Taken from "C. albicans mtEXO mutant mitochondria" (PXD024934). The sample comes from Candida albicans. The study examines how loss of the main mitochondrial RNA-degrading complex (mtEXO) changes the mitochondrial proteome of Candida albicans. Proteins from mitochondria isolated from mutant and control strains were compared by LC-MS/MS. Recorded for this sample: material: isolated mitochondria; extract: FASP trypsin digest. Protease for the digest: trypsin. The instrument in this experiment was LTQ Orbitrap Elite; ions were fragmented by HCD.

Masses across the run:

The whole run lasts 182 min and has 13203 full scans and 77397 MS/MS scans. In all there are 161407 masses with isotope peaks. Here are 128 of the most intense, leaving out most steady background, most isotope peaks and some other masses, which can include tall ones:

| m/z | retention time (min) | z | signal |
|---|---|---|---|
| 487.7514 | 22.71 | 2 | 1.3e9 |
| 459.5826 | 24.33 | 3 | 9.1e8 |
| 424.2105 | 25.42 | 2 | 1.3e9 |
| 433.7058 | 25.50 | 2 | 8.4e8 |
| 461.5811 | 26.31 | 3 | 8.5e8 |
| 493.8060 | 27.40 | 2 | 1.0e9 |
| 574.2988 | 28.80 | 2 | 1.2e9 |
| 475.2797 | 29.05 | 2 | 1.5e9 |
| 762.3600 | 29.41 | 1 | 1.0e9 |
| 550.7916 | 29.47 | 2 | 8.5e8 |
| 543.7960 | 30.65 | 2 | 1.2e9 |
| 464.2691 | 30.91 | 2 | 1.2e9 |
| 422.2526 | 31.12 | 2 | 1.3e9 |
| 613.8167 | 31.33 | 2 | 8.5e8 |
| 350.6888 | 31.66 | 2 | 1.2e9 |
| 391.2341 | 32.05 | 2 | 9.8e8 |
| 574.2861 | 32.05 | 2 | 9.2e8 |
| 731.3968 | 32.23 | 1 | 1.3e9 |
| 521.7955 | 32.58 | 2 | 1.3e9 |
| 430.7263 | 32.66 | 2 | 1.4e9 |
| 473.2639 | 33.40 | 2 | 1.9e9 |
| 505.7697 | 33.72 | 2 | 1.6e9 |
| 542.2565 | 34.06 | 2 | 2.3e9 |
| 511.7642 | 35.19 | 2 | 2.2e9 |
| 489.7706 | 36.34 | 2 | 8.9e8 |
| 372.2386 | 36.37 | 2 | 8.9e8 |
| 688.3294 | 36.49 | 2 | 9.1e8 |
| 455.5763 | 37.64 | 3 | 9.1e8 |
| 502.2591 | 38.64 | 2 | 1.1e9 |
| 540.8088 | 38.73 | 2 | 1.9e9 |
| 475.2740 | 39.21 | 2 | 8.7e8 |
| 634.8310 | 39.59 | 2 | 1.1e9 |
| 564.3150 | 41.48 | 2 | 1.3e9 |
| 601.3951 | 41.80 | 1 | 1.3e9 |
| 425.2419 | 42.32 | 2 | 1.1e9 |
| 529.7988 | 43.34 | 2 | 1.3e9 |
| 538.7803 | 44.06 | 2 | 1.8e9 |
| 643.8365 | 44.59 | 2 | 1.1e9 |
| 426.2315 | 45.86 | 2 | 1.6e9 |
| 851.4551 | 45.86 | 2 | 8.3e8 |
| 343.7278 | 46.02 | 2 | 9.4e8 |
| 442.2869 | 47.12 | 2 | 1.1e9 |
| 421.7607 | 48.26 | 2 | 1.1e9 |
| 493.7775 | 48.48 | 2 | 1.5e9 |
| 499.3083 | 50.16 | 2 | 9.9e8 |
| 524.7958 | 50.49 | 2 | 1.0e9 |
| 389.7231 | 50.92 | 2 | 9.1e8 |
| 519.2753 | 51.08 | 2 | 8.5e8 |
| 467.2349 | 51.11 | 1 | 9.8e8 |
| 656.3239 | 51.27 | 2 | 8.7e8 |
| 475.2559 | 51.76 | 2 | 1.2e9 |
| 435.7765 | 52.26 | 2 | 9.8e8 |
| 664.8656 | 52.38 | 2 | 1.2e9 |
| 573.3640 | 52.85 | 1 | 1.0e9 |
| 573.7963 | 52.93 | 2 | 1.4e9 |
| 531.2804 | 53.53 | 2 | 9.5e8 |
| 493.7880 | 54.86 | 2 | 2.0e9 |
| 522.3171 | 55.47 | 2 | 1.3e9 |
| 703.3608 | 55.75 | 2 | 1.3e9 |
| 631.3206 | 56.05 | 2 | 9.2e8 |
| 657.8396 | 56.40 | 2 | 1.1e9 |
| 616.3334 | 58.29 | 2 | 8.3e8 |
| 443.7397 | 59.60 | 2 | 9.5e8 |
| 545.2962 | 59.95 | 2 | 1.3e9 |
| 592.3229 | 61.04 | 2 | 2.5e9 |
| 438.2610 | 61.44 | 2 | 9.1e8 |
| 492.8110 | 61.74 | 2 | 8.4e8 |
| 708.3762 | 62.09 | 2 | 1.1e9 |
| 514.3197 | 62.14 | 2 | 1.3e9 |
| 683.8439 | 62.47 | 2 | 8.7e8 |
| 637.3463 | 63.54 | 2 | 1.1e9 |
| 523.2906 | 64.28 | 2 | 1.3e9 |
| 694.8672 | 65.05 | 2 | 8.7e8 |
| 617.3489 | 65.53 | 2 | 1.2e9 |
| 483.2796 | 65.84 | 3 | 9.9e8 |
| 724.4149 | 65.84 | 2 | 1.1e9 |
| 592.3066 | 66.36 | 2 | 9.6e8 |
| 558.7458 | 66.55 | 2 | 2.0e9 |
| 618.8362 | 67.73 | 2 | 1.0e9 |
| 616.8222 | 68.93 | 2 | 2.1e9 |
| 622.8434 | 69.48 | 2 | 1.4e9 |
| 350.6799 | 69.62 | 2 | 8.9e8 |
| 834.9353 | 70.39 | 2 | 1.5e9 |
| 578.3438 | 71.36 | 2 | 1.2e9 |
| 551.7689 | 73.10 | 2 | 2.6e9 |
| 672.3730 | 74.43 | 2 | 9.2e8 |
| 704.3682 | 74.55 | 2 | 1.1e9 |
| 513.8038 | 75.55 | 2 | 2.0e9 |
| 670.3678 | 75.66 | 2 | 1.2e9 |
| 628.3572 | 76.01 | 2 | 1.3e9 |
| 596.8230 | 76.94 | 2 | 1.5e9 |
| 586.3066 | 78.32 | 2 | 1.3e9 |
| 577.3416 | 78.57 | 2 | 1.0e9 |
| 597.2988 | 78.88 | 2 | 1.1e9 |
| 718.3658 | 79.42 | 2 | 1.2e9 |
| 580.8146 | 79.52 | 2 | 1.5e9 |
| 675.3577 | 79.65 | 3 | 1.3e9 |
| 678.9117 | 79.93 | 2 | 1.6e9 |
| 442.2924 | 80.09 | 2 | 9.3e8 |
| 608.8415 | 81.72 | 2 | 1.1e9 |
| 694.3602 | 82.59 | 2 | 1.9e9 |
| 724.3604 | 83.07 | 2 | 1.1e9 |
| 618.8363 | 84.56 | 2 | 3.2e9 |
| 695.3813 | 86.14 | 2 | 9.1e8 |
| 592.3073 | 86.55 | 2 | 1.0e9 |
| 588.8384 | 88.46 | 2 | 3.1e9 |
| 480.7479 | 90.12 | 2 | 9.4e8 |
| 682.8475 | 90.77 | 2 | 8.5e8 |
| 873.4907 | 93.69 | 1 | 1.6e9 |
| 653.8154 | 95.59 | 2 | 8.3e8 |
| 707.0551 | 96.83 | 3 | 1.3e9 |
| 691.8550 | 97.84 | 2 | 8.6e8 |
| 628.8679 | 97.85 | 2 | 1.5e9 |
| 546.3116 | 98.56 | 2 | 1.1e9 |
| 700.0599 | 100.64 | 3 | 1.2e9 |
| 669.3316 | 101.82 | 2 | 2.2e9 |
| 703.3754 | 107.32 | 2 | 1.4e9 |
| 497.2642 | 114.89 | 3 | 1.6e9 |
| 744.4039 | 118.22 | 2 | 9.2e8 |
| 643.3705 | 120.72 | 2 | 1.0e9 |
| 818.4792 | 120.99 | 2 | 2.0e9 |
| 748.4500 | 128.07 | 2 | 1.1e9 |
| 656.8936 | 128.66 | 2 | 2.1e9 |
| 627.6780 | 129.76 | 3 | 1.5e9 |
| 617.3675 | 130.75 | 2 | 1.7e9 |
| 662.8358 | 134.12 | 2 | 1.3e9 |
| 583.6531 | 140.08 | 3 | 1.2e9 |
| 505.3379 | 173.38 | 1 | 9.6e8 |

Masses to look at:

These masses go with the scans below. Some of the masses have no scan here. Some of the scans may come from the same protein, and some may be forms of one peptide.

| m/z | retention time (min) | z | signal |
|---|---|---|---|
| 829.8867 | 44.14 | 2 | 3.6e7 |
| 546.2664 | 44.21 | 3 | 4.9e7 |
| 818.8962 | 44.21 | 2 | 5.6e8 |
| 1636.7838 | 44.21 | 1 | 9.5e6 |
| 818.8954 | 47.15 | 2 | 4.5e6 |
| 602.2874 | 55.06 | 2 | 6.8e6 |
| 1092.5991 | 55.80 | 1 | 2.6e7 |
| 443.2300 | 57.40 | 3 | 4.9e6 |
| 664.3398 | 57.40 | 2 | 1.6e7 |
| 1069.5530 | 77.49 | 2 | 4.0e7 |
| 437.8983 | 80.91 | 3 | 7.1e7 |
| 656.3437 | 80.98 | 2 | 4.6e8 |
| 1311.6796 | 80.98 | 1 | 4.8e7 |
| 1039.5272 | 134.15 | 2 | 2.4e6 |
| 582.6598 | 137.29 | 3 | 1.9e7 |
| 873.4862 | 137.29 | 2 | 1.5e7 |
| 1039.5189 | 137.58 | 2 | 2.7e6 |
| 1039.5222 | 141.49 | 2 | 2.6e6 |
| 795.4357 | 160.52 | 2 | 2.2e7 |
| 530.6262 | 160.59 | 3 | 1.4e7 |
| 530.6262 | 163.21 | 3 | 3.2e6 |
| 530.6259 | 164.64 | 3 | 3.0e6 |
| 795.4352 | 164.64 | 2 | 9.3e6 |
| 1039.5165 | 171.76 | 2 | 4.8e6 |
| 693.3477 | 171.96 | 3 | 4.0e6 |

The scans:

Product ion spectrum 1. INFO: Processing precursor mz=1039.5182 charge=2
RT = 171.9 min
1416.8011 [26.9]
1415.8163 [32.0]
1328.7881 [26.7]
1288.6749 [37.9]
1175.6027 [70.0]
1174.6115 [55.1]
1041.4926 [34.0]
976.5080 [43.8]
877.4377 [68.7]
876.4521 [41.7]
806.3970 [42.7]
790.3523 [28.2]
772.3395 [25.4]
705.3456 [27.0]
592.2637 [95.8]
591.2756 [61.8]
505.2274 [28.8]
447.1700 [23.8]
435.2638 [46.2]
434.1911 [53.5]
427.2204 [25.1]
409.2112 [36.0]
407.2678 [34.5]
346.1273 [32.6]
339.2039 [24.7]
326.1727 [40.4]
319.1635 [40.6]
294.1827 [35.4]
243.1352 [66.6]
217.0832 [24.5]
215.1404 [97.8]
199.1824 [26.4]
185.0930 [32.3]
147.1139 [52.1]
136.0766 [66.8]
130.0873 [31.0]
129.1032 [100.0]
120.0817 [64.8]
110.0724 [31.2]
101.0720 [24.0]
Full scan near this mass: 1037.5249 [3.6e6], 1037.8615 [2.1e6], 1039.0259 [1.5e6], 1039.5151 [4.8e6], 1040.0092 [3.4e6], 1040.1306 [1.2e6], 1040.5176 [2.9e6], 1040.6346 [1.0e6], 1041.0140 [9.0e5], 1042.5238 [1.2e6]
Matched peaks: 101.07 (Q immonium); 129.10 (y1-H2O); 130.09 (y1-NH3); 147.11 (y1); 215.14 (a2); 217.08 (internal SE); 243.14 (b2); 319.16 (y3); 326.17 (b3-H2O); 346.13 (internal SEE); 427.22 (b4-H2O); 434.19 (y4); 505.23 (y5); 592.26 (y6); 705.35 (y7); 772.34 (b7-H2O); 790.35 (b7); 806.40 (y8); 877.44 (y9); 976.51 (y10); 1175.60 (y12); 1288.67 (y13)
First choice: EITTSEEIAQVATISAN(deam)GDK - very high, 99%
From: Heat shock protein 60, mitochondrial (HSP60, O74261)

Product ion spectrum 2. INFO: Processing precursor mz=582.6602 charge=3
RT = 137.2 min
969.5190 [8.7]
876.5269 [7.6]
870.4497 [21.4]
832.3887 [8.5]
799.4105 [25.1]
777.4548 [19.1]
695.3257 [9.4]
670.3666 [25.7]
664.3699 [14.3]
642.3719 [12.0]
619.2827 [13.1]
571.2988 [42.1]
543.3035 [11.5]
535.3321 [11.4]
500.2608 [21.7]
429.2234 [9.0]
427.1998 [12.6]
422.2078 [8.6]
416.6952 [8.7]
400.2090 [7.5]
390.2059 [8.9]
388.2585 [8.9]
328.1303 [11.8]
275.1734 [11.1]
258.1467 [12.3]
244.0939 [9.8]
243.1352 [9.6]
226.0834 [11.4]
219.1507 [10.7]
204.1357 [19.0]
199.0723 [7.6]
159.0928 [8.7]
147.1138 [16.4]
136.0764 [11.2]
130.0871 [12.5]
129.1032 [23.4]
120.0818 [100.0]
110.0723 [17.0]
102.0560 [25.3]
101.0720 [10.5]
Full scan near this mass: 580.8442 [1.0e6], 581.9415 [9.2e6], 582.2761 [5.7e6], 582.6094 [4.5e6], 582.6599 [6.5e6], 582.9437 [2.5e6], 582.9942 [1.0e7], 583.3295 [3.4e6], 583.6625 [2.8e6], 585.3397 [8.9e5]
Matched peaks: 101.07 (Q immonium); 102.06 (E immonium); 120.08 (F immonium); 129.10 (y1-H2O); 130.09 (y1-NH3); 147.11 (y1); 243.14 (internal IE); 258.15 (y2-NH3); 275.17 (y2); 388.26 (y3); 390.21 (internal IEF); 400.21 (b8^2); 429.22 (b4); 500.26 (b5); 535.33 (y4); 543.30 (a6); 571.30 (b6); 642.37 (a7); 664.37 (y5); 670.37 (b7); 777.45 (y6); 799.41 (b8); 870.45 (b9); 876.53 (y7); 969.52 (b10)
First choice: RGSQAAVEAVIEFLQK - very high, 99%
From: Heat shock protein 60, mitochondrial (HSP60, O74261)

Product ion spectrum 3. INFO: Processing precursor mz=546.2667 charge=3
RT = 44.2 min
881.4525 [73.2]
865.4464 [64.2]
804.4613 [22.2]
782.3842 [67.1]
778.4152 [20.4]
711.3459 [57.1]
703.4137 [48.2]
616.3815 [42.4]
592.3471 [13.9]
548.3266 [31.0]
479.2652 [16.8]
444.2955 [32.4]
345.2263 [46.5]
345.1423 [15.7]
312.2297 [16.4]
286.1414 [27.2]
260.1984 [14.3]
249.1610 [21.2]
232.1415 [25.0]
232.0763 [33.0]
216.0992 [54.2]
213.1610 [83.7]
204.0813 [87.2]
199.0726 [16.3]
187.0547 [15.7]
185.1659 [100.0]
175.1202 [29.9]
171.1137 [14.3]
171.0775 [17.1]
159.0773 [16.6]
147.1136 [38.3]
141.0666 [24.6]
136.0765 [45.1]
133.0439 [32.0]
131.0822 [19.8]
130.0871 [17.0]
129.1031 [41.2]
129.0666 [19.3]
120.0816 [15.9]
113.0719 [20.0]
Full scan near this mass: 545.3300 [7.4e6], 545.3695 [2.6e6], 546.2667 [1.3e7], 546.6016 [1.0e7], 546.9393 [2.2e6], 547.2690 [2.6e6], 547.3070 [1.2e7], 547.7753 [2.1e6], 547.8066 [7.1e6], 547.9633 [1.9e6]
Matched peaks: 175.12 (y1); 199.07 (b2-NH3); 216.10 (b2); 232.14 (y2); 345.14 (b3); 345.23 (y3); 444.30 (y4); 616.38 (y6); 703.41 (y7); 711.35 (y15^2); 804.46 (y8)
First choice: TNESAGDGTTSATVLGR - very high, 99%
From: Heat shock protein 60, mitochondrial (HSP60, O74261)

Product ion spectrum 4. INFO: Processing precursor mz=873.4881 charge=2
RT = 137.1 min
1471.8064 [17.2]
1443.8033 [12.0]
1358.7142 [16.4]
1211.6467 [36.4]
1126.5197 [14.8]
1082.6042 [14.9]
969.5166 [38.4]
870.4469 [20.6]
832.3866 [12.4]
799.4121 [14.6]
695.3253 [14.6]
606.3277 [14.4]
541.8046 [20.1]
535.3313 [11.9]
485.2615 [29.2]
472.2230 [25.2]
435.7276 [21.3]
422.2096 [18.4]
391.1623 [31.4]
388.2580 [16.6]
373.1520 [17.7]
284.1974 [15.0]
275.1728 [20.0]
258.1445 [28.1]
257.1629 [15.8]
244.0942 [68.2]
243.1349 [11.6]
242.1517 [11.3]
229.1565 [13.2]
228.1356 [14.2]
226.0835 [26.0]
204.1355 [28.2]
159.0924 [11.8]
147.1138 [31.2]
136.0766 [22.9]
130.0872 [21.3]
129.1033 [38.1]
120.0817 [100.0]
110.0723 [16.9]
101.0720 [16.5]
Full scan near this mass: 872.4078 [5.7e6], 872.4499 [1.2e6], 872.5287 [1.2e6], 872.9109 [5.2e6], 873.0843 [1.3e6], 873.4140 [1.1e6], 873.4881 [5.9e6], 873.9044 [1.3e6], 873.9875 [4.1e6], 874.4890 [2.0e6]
The same neutral mass as scan 2, in a different charge state and at about the same time. Shared peaks include that scan's b8, b9, b10, y1, y2, y3 and y4.
Matched peaks: 101.07 (Q immonium); 120.08 (F immonium); 129.10 (y1-H2O); 130.09 (y1-NH3); 147.11 (y1); 242.15 (internal LQ); 243.13 (internal IE); 257.16 (y2-H2O); 258.14 (y2-NH3); 275.17 (y2); 284.20 (internal AVI); 388.26 (y3); 435.73 (b9^2); 485.26 (b10^2); 535.33 (y4); 541.80 (b11^2); 606.33 (b12^2); 799.41 (b8); 870.45 (b9); 969.52 (b10); 1082.60 (b11); 1211.65 (b12); 1358.71 (b13); 1443.80 (a14); 1471.81 (b14)
First choice: RGSQAAVEAVIEFLQK - very high, 99%
From: Heat shock protein 60, mitochondrial (HSP60, O74261)

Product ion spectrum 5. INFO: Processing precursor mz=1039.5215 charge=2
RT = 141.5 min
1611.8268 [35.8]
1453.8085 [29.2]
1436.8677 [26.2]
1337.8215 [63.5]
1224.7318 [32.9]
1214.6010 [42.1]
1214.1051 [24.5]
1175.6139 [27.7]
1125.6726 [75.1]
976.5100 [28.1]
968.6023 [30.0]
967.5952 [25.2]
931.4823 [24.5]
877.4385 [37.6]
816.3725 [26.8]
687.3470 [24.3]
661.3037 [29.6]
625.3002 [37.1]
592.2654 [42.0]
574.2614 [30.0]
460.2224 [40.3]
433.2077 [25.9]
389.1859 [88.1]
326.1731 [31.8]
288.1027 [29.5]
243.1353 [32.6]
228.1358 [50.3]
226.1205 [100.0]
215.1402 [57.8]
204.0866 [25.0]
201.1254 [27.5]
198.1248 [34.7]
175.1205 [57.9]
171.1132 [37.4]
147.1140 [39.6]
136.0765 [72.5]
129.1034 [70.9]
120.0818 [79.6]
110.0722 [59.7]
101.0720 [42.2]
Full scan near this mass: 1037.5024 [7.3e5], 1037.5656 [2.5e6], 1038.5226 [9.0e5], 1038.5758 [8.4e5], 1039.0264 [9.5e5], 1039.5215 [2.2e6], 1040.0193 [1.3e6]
Same precursor as scan 1, but 30 min earlier. Recurring here: that scan's b2, y1, y6, y9, y10 and y12.
Matched peaks: 101.07 (Q immonium); 129.10 (y1-H2O); 147.11 (y1); 215.14 (a2); 243.14 (b2); 326.17 (b3-H2O); 574.26 (y6-H2O); 592.27 (y6); 661.30 (b6); 687.35 (y7-H2O); 877.44 (y9); 976.51 (y10); 1175.61 (y12)
First choice: EITTSEEIAQVATISAN(deam)GDK - low, 50%
From: Heat shock protein 60, mitochondrial (HSP60, O74261), if the peptide is right

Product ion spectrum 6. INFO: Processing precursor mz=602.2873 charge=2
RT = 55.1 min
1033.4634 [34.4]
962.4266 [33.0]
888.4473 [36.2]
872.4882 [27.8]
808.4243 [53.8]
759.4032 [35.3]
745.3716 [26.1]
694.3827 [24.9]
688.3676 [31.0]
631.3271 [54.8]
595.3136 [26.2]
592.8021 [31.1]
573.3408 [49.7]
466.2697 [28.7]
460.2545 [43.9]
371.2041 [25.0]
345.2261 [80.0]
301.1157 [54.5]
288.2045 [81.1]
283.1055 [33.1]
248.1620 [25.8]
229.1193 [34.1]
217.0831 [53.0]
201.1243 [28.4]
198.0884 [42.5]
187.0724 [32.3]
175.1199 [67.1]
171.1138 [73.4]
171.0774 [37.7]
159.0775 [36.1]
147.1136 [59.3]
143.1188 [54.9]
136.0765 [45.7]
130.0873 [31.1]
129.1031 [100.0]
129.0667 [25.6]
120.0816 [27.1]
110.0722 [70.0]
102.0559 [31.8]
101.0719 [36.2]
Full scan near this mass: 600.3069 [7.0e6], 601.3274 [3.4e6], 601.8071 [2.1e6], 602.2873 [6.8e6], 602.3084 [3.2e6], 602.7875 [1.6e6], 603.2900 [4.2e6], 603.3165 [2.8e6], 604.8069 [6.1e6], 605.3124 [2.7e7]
Matched peaks: 143.12 (a2); 171.11 (b2); 175.12 (y1); 288.20 (y2); 631.33 (y5); 745.37 (y6); 962.43 (y8); 1033.46 (y9)
First choice: VAAGC(cam)NPMDLR - very high, 99%
From: Heat shock protein 60, mitochondrial (HSP60, O74261)

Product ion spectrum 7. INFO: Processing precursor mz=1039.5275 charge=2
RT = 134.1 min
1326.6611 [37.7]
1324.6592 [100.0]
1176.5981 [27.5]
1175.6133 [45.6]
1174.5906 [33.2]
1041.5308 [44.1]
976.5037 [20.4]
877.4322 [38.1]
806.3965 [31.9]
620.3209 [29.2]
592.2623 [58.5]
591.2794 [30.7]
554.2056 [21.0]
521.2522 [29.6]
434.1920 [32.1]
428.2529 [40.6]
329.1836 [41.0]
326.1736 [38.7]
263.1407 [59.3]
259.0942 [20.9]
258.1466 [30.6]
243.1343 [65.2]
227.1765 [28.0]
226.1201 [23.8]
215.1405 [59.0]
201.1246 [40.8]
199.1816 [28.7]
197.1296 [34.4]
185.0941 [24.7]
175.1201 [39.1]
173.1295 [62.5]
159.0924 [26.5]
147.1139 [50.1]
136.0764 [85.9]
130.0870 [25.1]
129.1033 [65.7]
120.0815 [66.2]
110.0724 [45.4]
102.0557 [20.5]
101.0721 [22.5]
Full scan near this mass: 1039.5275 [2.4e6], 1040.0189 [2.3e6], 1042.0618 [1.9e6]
Same precursor as scan 1, but 38 min earlier. The peaks in common include that scan's b2, y1, y4, y6, y8, y9 and y10.
Matched peaks: 101.07 (Q immonium); 102.06 (a1); 129.10 (y1-H2O); 130.09 (y1-NH3); 147.11 (y1); 215.14 (a2); 243.13 (b2); 326.17 (b3-H2O); 434.19 (y4); 592.26 (y6); 806.40 (y8); 877.43 (y9); 976.50 (y10)
First choice: EITTSEEIAQVATISAN(deam)GDK - low, 50%
From: Heat shock protein 60, mitochondrial (HSP60, O74261), if the peptide is right

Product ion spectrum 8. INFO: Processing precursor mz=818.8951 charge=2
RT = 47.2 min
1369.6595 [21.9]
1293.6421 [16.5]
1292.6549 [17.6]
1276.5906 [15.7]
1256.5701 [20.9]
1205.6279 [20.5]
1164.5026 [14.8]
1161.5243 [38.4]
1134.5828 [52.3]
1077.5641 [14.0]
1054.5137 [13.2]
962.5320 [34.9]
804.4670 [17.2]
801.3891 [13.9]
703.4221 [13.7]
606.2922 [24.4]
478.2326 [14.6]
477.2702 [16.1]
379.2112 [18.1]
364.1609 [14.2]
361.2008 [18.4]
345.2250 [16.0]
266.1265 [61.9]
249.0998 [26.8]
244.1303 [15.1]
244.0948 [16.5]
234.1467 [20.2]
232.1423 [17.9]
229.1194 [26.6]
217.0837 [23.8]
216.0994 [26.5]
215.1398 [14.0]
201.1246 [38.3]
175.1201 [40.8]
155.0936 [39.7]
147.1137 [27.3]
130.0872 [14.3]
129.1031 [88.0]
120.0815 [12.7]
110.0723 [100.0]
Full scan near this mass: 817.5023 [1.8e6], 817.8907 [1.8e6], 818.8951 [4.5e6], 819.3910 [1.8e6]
Same neutral mass as scan 3, in a different charge state, but 3 min later. Recurring here: scan 3's b2, y1, y2, y3, y7 and y8.
Matched peaks: 175.12 (y1); 216.10 (b2); 232.14 (y2); 244.09 (internal AGD); 345.23 (y3); 703.42 (y7); 804.47 (y8); 962.53 (y10); 1077.56 (y11); 1134.58 (y12); 1205.63 (y13); 1292.65 (y14)
First choice: TNESAGDGTTSATVLGR - very high, 99%
From: Heat shock protein 60, mitochondrial (HSP60, O74261)

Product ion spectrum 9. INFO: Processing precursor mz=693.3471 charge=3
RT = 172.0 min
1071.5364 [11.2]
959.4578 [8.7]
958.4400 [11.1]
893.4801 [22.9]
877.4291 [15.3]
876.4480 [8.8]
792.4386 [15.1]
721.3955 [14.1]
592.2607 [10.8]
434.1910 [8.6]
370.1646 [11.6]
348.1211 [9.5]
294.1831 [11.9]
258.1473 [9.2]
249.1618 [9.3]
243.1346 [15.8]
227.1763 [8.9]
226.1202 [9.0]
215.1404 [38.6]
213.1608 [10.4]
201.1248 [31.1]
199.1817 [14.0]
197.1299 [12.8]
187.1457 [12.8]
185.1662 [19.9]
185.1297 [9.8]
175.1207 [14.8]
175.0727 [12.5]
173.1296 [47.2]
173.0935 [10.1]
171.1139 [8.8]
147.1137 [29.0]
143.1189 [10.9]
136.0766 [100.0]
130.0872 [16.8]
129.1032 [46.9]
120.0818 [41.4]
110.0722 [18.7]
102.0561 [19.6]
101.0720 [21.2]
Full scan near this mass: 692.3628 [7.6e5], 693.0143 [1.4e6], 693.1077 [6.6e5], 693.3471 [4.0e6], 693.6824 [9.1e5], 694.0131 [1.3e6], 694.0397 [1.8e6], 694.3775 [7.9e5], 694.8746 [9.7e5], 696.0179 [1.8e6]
The same neutral mass as scan 1, at another charge and at about the same time. Shared peaks include that scan's b2, y1, y4, y6 and y9.
Matched peaks: 101.07 (Q immonium); 102.06 (a1); 129.10 (y1-H2O); 130.09 (y1-NH3); 147.11 (y1); 215.14 (a2); 243.13 (b2); 434.19 (y4); 592.26 (y6); 877.43 (y9)
First choice: EITTSEEIAQVATISAN(deam)GDK - moderate, 80%
From: Heat shock protein 60, mitochondrial (HSP60, O74261), if the peptide is right

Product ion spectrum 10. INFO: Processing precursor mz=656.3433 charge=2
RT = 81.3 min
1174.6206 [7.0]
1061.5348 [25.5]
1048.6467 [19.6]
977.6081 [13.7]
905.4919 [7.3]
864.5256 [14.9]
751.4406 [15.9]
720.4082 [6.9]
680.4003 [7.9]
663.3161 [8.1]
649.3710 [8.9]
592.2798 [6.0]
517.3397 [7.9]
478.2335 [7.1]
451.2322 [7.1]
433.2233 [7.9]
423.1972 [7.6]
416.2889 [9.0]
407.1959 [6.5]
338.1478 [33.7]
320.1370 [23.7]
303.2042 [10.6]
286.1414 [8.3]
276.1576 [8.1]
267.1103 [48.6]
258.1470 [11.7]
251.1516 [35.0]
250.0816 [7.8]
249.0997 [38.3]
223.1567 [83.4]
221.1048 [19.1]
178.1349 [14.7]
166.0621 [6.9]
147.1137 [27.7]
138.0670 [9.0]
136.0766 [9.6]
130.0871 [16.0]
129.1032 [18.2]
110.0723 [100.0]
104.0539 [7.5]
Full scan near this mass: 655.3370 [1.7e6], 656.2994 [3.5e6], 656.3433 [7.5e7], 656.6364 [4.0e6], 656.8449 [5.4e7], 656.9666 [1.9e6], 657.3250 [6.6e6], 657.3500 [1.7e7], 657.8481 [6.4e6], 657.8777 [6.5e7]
Matched peaks: 104.05 (M immonium); 110.07 (H immonium); 129.10 (y1-H2O); 130.09 (y1-NH3); 147.11 (y1); 223.16 (a2); 251.15 (b2); 258.15 (y2-H2O); 276.16 (y2); 286.14 (internal IGD); 407.20 (y3); 423.20 (b4); 478.23 (y4); 592.28 (y5); 649.37 (b6); 663.32 (y6); 720.41 (b7); 905.49 (b9); 1061.53 (y10); 1174.62 (y11)
First choice: HIGDLLANAMEK - very high, 99%
From: Heat shock protein 60, mitochondrial (HSP60, O74261)

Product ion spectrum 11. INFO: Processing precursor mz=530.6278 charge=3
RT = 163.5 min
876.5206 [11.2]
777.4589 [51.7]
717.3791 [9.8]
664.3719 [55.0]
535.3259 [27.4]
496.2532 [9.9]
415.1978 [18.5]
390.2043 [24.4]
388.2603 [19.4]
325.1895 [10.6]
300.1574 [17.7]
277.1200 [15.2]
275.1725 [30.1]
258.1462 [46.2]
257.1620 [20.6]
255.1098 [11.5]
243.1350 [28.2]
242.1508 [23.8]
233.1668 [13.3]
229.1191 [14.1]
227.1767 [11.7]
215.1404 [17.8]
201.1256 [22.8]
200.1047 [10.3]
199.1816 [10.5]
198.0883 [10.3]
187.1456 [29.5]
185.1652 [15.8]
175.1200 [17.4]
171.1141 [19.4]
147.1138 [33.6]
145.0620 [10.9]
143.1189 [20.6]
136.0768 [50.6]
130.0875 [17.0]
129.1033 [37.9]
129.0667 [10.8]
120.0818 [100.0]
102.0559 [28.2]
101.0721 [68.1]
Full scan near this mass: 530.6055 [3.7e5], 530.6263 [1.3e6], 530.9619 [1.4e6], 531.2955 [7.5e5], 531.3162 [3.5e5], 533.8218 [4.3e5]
Against scan 2, the neutral mass is about 156.10 Da lighter. The peaks in common include scan 2's y1, y2, y3, y4, y5, y6 and y7. Shifted by that mass: that scan's b6 to 415.20 (b5 here).
Matched peaks: 101.07 (Q immonium); 102.06 (E immonium); 120.08 (F immonium); 129.10 (y1-H2O); 130.09 (y1-NH3); 143.12 (internal AV-CO); 145.06 (b2); 147.11 (y1); 171.11 (internal AV); 200.10 (internal QA); 201.13 (internal VE-CO); 215.14 (internal IE-CO); 229.12 (internal VE); 242.15 (internal LQ); 243.14 (internal IE); 255.11 (b3-H2O); 257.16 (y2-H2O); 258.15 (y2-NH3); 275.17 (y2); 277.12 (internal EF); 300.16 (internal AVE); 388.26 (y3); 390.20 (internal IEF); 415.20 (b5); 496.25 (b6-H2O); 535.33 (y4); 664.37 (y5); 777.46 (y6); 876.52 (y7)
First choice: GSQAAVEAVIEFLQK - very high, 99%
From: Heat shock protein 60, mitochondrial (HSP60, O74261)

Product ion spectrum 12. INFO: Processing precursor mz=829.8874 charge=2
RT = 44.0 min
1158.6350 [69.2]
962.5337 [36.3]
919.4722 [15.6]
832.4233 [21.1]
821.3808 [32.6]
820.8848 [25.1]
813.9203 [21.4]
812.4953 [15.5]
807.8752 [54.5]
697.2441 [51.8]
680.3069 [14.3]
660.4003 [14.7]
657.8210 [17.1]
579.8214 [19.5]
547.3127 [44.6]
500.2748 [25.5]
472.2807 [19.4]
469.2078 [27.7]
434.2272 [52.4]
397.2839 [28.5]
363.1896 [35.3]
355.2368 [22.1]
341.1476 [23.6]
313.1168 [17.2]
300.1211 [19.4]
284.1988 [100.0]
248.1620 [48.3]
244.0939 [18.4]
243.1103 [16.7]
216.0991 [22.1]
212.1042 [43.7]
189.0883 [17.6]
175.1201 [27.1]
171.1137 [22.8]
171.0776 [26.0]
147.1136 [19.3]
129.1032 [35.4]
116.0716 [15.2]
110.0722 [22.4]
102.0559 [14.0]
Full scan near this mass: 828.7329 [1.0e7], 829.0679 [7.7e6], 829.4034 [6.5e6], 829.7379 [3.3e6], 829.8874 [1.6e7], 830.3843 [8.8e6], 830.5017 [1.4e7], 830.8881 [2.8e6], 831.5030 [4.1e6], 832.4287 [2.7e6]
Matched peaks: none
First choice: unknown

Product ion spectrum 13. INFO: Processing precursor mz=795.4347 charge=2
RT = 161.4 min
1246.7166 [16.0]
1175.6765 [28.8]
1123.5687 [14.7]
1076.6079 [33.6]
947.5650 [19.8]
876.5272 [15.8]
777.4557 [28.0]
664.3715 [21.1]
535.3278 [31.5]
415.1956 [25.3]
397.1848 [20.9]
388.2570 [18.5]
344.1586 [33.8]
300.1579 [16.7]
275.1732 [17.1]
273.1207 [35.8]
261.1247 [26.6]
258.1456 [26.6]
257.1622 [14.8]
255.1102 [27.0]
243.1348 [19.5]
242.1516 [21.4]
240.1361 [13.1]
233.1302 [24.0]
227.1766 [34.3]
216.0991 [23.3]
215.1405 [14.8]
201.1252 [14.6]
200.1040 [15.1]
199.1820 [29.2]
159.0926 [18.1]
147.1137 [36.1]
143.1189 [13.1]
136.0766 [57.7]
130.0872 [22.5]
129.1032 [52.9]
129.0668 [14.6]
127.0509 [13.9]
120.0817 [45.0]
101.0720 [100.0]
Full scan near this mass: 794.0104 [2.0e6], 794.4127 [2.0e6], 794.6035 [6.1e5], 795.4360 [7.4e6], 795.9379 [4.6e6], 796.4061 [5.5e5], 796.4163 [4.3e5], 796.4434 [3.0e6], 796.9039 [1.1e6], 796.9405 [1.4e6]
Same neutral mass as scan 11, in a different charge state, but 2 min earlier. Shared peaks include scan 11's b5, y1, y2, y3, y4, y5, y6 and y7.
Matched peaks: 101.07 (Q immonium); 120.08 (F immonium); 127.05 (b2-H2O); 129.10 (y1-H2O); 130.09 (y1-NH3); 147.11 (y1); 200.10 (internal QA); 215.14 (internal IE-CO); 216.10 (internal SQ); 242.15 (internal LQ); 243.13 (internal IE); 255.11 (b3-H2O); 257.16 (y2-H2O); 258.15 (y2-NH3); 273.12 (b3); 275.17 (y2); 300.16 (internal AVE); 344.16 (b4); 388.26 (y3); 397.18 (b5-H2O); 415.20 (b5); 535.33 (y4); 664.37 (y5); 777.46 (y6); 876.53 (y7); 947.57 (y8); 1076.61 (y9); 1175.68 (y10); 1246.72 (y11)
First choice: GSQAAVEAVIEFLQK - very high, 99%
From: Heat shock protein 60, mitochondrial (HSP60, O74261)

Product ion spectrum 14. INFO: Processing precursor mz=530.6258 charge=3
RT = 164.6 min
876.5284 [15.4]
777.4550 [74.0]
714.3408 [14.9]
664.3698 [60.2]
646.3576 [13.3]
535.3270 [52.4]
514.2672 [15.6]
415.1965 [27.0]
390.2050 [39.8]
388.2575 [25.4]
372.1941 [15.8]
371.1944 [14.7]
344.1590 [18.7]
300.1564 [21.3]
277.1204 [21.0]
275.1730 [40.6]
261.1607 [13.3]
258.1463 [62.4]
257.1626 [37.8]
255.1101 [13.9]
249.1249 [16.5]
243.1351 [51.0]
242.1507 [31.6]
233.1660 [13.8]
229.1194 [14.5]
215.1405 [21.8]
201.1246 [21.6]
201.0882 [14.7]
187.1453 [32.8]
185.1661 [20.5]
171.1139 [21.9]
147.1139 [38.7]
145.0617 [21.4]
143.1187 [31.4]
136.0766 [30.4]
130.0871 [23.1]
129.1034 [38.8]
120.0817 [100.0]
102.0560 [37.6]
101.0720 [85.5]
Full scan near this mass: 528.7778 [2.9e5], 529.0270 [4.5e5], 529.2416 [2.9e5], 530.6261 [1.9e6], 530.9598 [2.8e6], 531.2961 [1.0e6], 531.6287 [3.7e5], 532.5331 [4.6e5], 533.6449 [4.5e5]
The same neutral mass as scan 13, at another charge, but 3 min later. Shared peaks include that scan's b5, y1, y2, y3, y4, y5, y6 and y7.
Matched peaks: 101.07 (Q immonium); 102.06 (E immonium); 120.08 (F immonium); 129.10 (y1-H2O); 130.09 (y1-NH3); 143.12 (internal AV-CO); 145.06 (b2); 147.11 (y1); 171.11 (internal AV); 201.09 (internal EA); 201.12 (internal VE-CO); 215.14 (internal IE-CO); 229.12 (internal VE); 233.17 (internal FL-CO); 242.15 (internal LQ); 243.14 (internal IE); 249.12 (internal EF-CO); 255.11 (b3-H2O); 257.16 (y2-H2O); 258.15 (y2-NH3); 261.16 (internal FL); 275.17 (y2); 277.12 (internal EF); 300.16 (internal AVE); 344.16 (b4); 371.19 (internal AAVE); 372.19 (internal IEF-H2O); 388.26 (y3); 390.21 (internal IEF); 415.20 (b5); 514.27 (b6); 535.33 (y4); 646.36 (y5-H2O); 664.37 (y5); 714.34 (b8); 777.46 (y6); 876.53 (y7)
First choice: GSQAAVEAVIEFLQK - very high, 99%
From: Heat shock protein 60, mitochondrial (HSP60, O74261)

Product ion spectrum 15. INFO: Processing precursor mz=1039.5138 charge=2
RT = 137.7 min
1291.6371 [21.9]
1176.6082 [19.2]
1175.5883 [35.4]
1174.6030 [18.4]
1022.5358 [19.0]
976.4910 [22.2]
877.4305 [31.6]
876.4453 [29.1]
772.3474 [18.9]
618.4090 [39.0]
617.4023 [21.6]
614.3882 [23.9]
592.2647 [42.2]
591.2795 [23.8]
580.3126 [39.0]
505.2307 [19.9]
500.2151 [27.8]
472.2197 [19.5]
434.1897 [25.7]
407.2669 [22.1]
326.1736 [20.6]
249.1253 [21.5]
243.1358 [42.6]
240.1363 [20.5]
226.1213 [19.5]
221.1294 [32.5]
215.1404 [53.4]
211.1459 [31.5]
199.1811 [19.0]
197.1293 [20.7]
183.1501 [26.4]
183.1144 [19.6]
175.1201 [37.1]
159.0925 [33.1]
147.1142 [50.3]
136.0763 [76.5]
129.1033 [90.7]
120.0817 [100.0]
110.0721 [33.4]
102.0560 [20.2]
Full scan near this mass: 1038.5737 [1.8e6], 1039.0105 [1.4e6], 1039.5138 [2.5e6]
Same precursor as scan 1, but 34 min earlier. Shared peaks include that scan's b2, y1, y4, y5, y6, y9, y10 and y12.
Matched peaks: 102.06 (a1); 129.10 (y1-H2O); 147.11 (y1); 215.14 (a2); 243.14 (b2); 326.17 (b3-H2O); 434.19 (y4); 505.23 (y5); 592.26 (y6); 772.35 (b7-H2O); 877.43 (y9); 976.49 (y10); 1175.59 (y12)
First choice: EITTSEEIAQVATISAN(deam)GDK - moderate, 80%
From: Heat shock protein 60, mitochondrial (HSP60, O74261), if the peptide is right

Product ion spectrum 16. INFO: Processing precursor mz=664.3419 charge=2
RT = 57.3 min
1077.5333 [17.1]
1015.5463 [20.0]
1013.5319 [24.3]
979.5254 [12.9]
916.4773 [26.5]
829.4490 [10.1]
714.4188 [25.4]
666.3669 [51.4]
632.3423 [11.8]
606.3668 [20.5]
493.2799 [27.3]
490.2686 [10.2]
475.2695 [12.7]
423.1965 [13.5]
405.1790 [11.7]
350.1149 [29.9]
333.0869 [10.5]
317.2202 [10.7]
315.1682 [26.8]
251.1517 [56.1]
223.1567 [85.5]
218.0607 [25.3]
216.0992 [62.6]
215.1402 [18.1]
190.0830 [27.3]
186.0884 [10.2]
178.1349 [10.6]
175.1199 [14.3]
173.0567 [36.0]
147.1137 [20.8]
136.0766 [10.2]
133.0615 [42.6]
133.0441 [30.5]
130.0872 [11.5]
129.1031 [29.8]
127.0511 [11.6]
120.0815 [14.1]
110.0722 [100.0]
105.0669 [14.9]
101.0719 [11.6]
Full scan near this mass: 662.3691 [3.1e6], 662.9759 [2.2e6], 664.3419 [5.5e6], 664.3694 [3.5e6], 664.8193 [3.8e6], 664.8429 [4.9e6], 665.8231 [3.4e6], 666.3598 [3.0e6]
Against scan 10, the neutral mass is about 16.00 Da heavier. The peaks in common include that scan's b2, b4 and y1. Shifted by that mass: scan 10's y10 to 1077.53.
Matched peaks: 110.07 (H immonium); 129.10 (y1-H2O); 130.09 (y1-NH3); 147.11 (y1); 223.16 (a2); 251.15 (b2); 405.18 (y3-H2O); 423.20 (b4); 632.34 (precursor-CH4SO^2); 1013.53 (y10-CH4SO); 1077.53 (y10)
First choice: HIGDLLANAM(ox)EK - high, 90%
From: Heat shock protein 60, mitochondrial (HSP60, O74261)

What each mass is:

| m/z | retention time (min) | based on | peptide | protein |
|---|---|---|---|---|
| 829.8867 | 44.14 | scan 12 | no label | - |
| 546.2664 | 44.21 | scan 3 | TNESAGDGTTSATVLGR | HSP60 |
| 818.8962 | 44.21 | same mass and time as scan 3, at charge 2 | TNESAGDGTTSATVLGR | HSP60 |
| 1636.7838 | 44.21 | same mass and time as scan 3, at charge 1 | TNESAGDGTTSATVLGR | HSP60 |
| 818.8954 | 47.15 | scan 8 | TNESAGDGTTSATVLGR | HSP60 |
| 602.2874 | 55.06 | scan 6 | VAAGC(cam)NPMDLR | HSP60 |
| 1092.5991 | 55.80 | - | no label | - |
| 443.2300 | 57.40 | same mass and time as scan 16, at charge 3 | HIGDLLANAM(ox)EK | HSP60 |
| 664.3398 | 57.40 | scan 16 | HIGDLLANAM(ox)EK | HSP60 |
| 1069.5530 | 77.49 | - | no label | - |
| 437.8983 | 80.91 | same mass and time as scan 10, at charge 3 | HIGDLLANAMEK | HSP60 |
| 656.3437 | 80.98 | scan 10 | HIGDLLANAMEK | HSP60 |
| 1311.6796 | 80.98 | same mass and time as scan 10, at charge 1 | HIGDLLANAMEK | HSP60 |
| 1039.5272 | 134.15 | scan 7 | EITTSEEIAQVATISAN(deam)GDK (uncertain) | HSP60, if the peptide is right |
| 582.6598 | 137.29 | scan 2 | RGSQAAVEAVIEFLQK | HSP60 |
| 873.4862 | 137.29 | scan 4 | RGSQAAVEAVIEFLQK | HSP60 |
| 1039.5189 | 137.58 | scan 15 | EITTSEEIAQVATISAN(deam)GDK (uncertain) | HSP60, if the peptide is right |
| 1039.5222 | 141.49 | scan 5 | EITTSEEIAQVATISAN(deam)GDK (uncertain) | HSP60, if the peptide is right |
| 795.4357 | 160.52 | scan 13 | GSQAAVEAVIEFLQK | HSP60 |
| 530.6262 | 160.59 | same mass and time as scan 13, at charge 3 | GSQAAVEAVIEFLQK | HSP60 |
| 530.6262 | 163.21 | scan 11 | GSQAAVEAVIEFLQK | HSP60 |
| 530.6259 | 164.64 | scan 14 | GSQAAVEAVIEFLQK | HSP60 |
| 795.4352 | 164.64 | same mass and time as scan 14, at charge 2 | GSQAAVEAVIEFLQK | HSP60 |
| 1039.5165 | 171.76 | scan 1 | EITTSEEIAQVATISAN(deam)GDK | HSP60 |
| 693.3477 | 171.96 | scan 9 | EITTSEEIAQVATISAN(deam)GDK (uncertain) | HSP60, if the peptide is right |

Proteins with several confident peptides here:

- Scans 1, 2, 3, 4, 6, 8, 10, 11, 13, 14 and 16: 6 peptides of Heat shock protein 60, mitochondrial (HSP60, O74261). These scans cover residues 97-113, 123-149 and 153-184 of its 566 residues. Scans 5, 7, 9 and 15 may belong here too.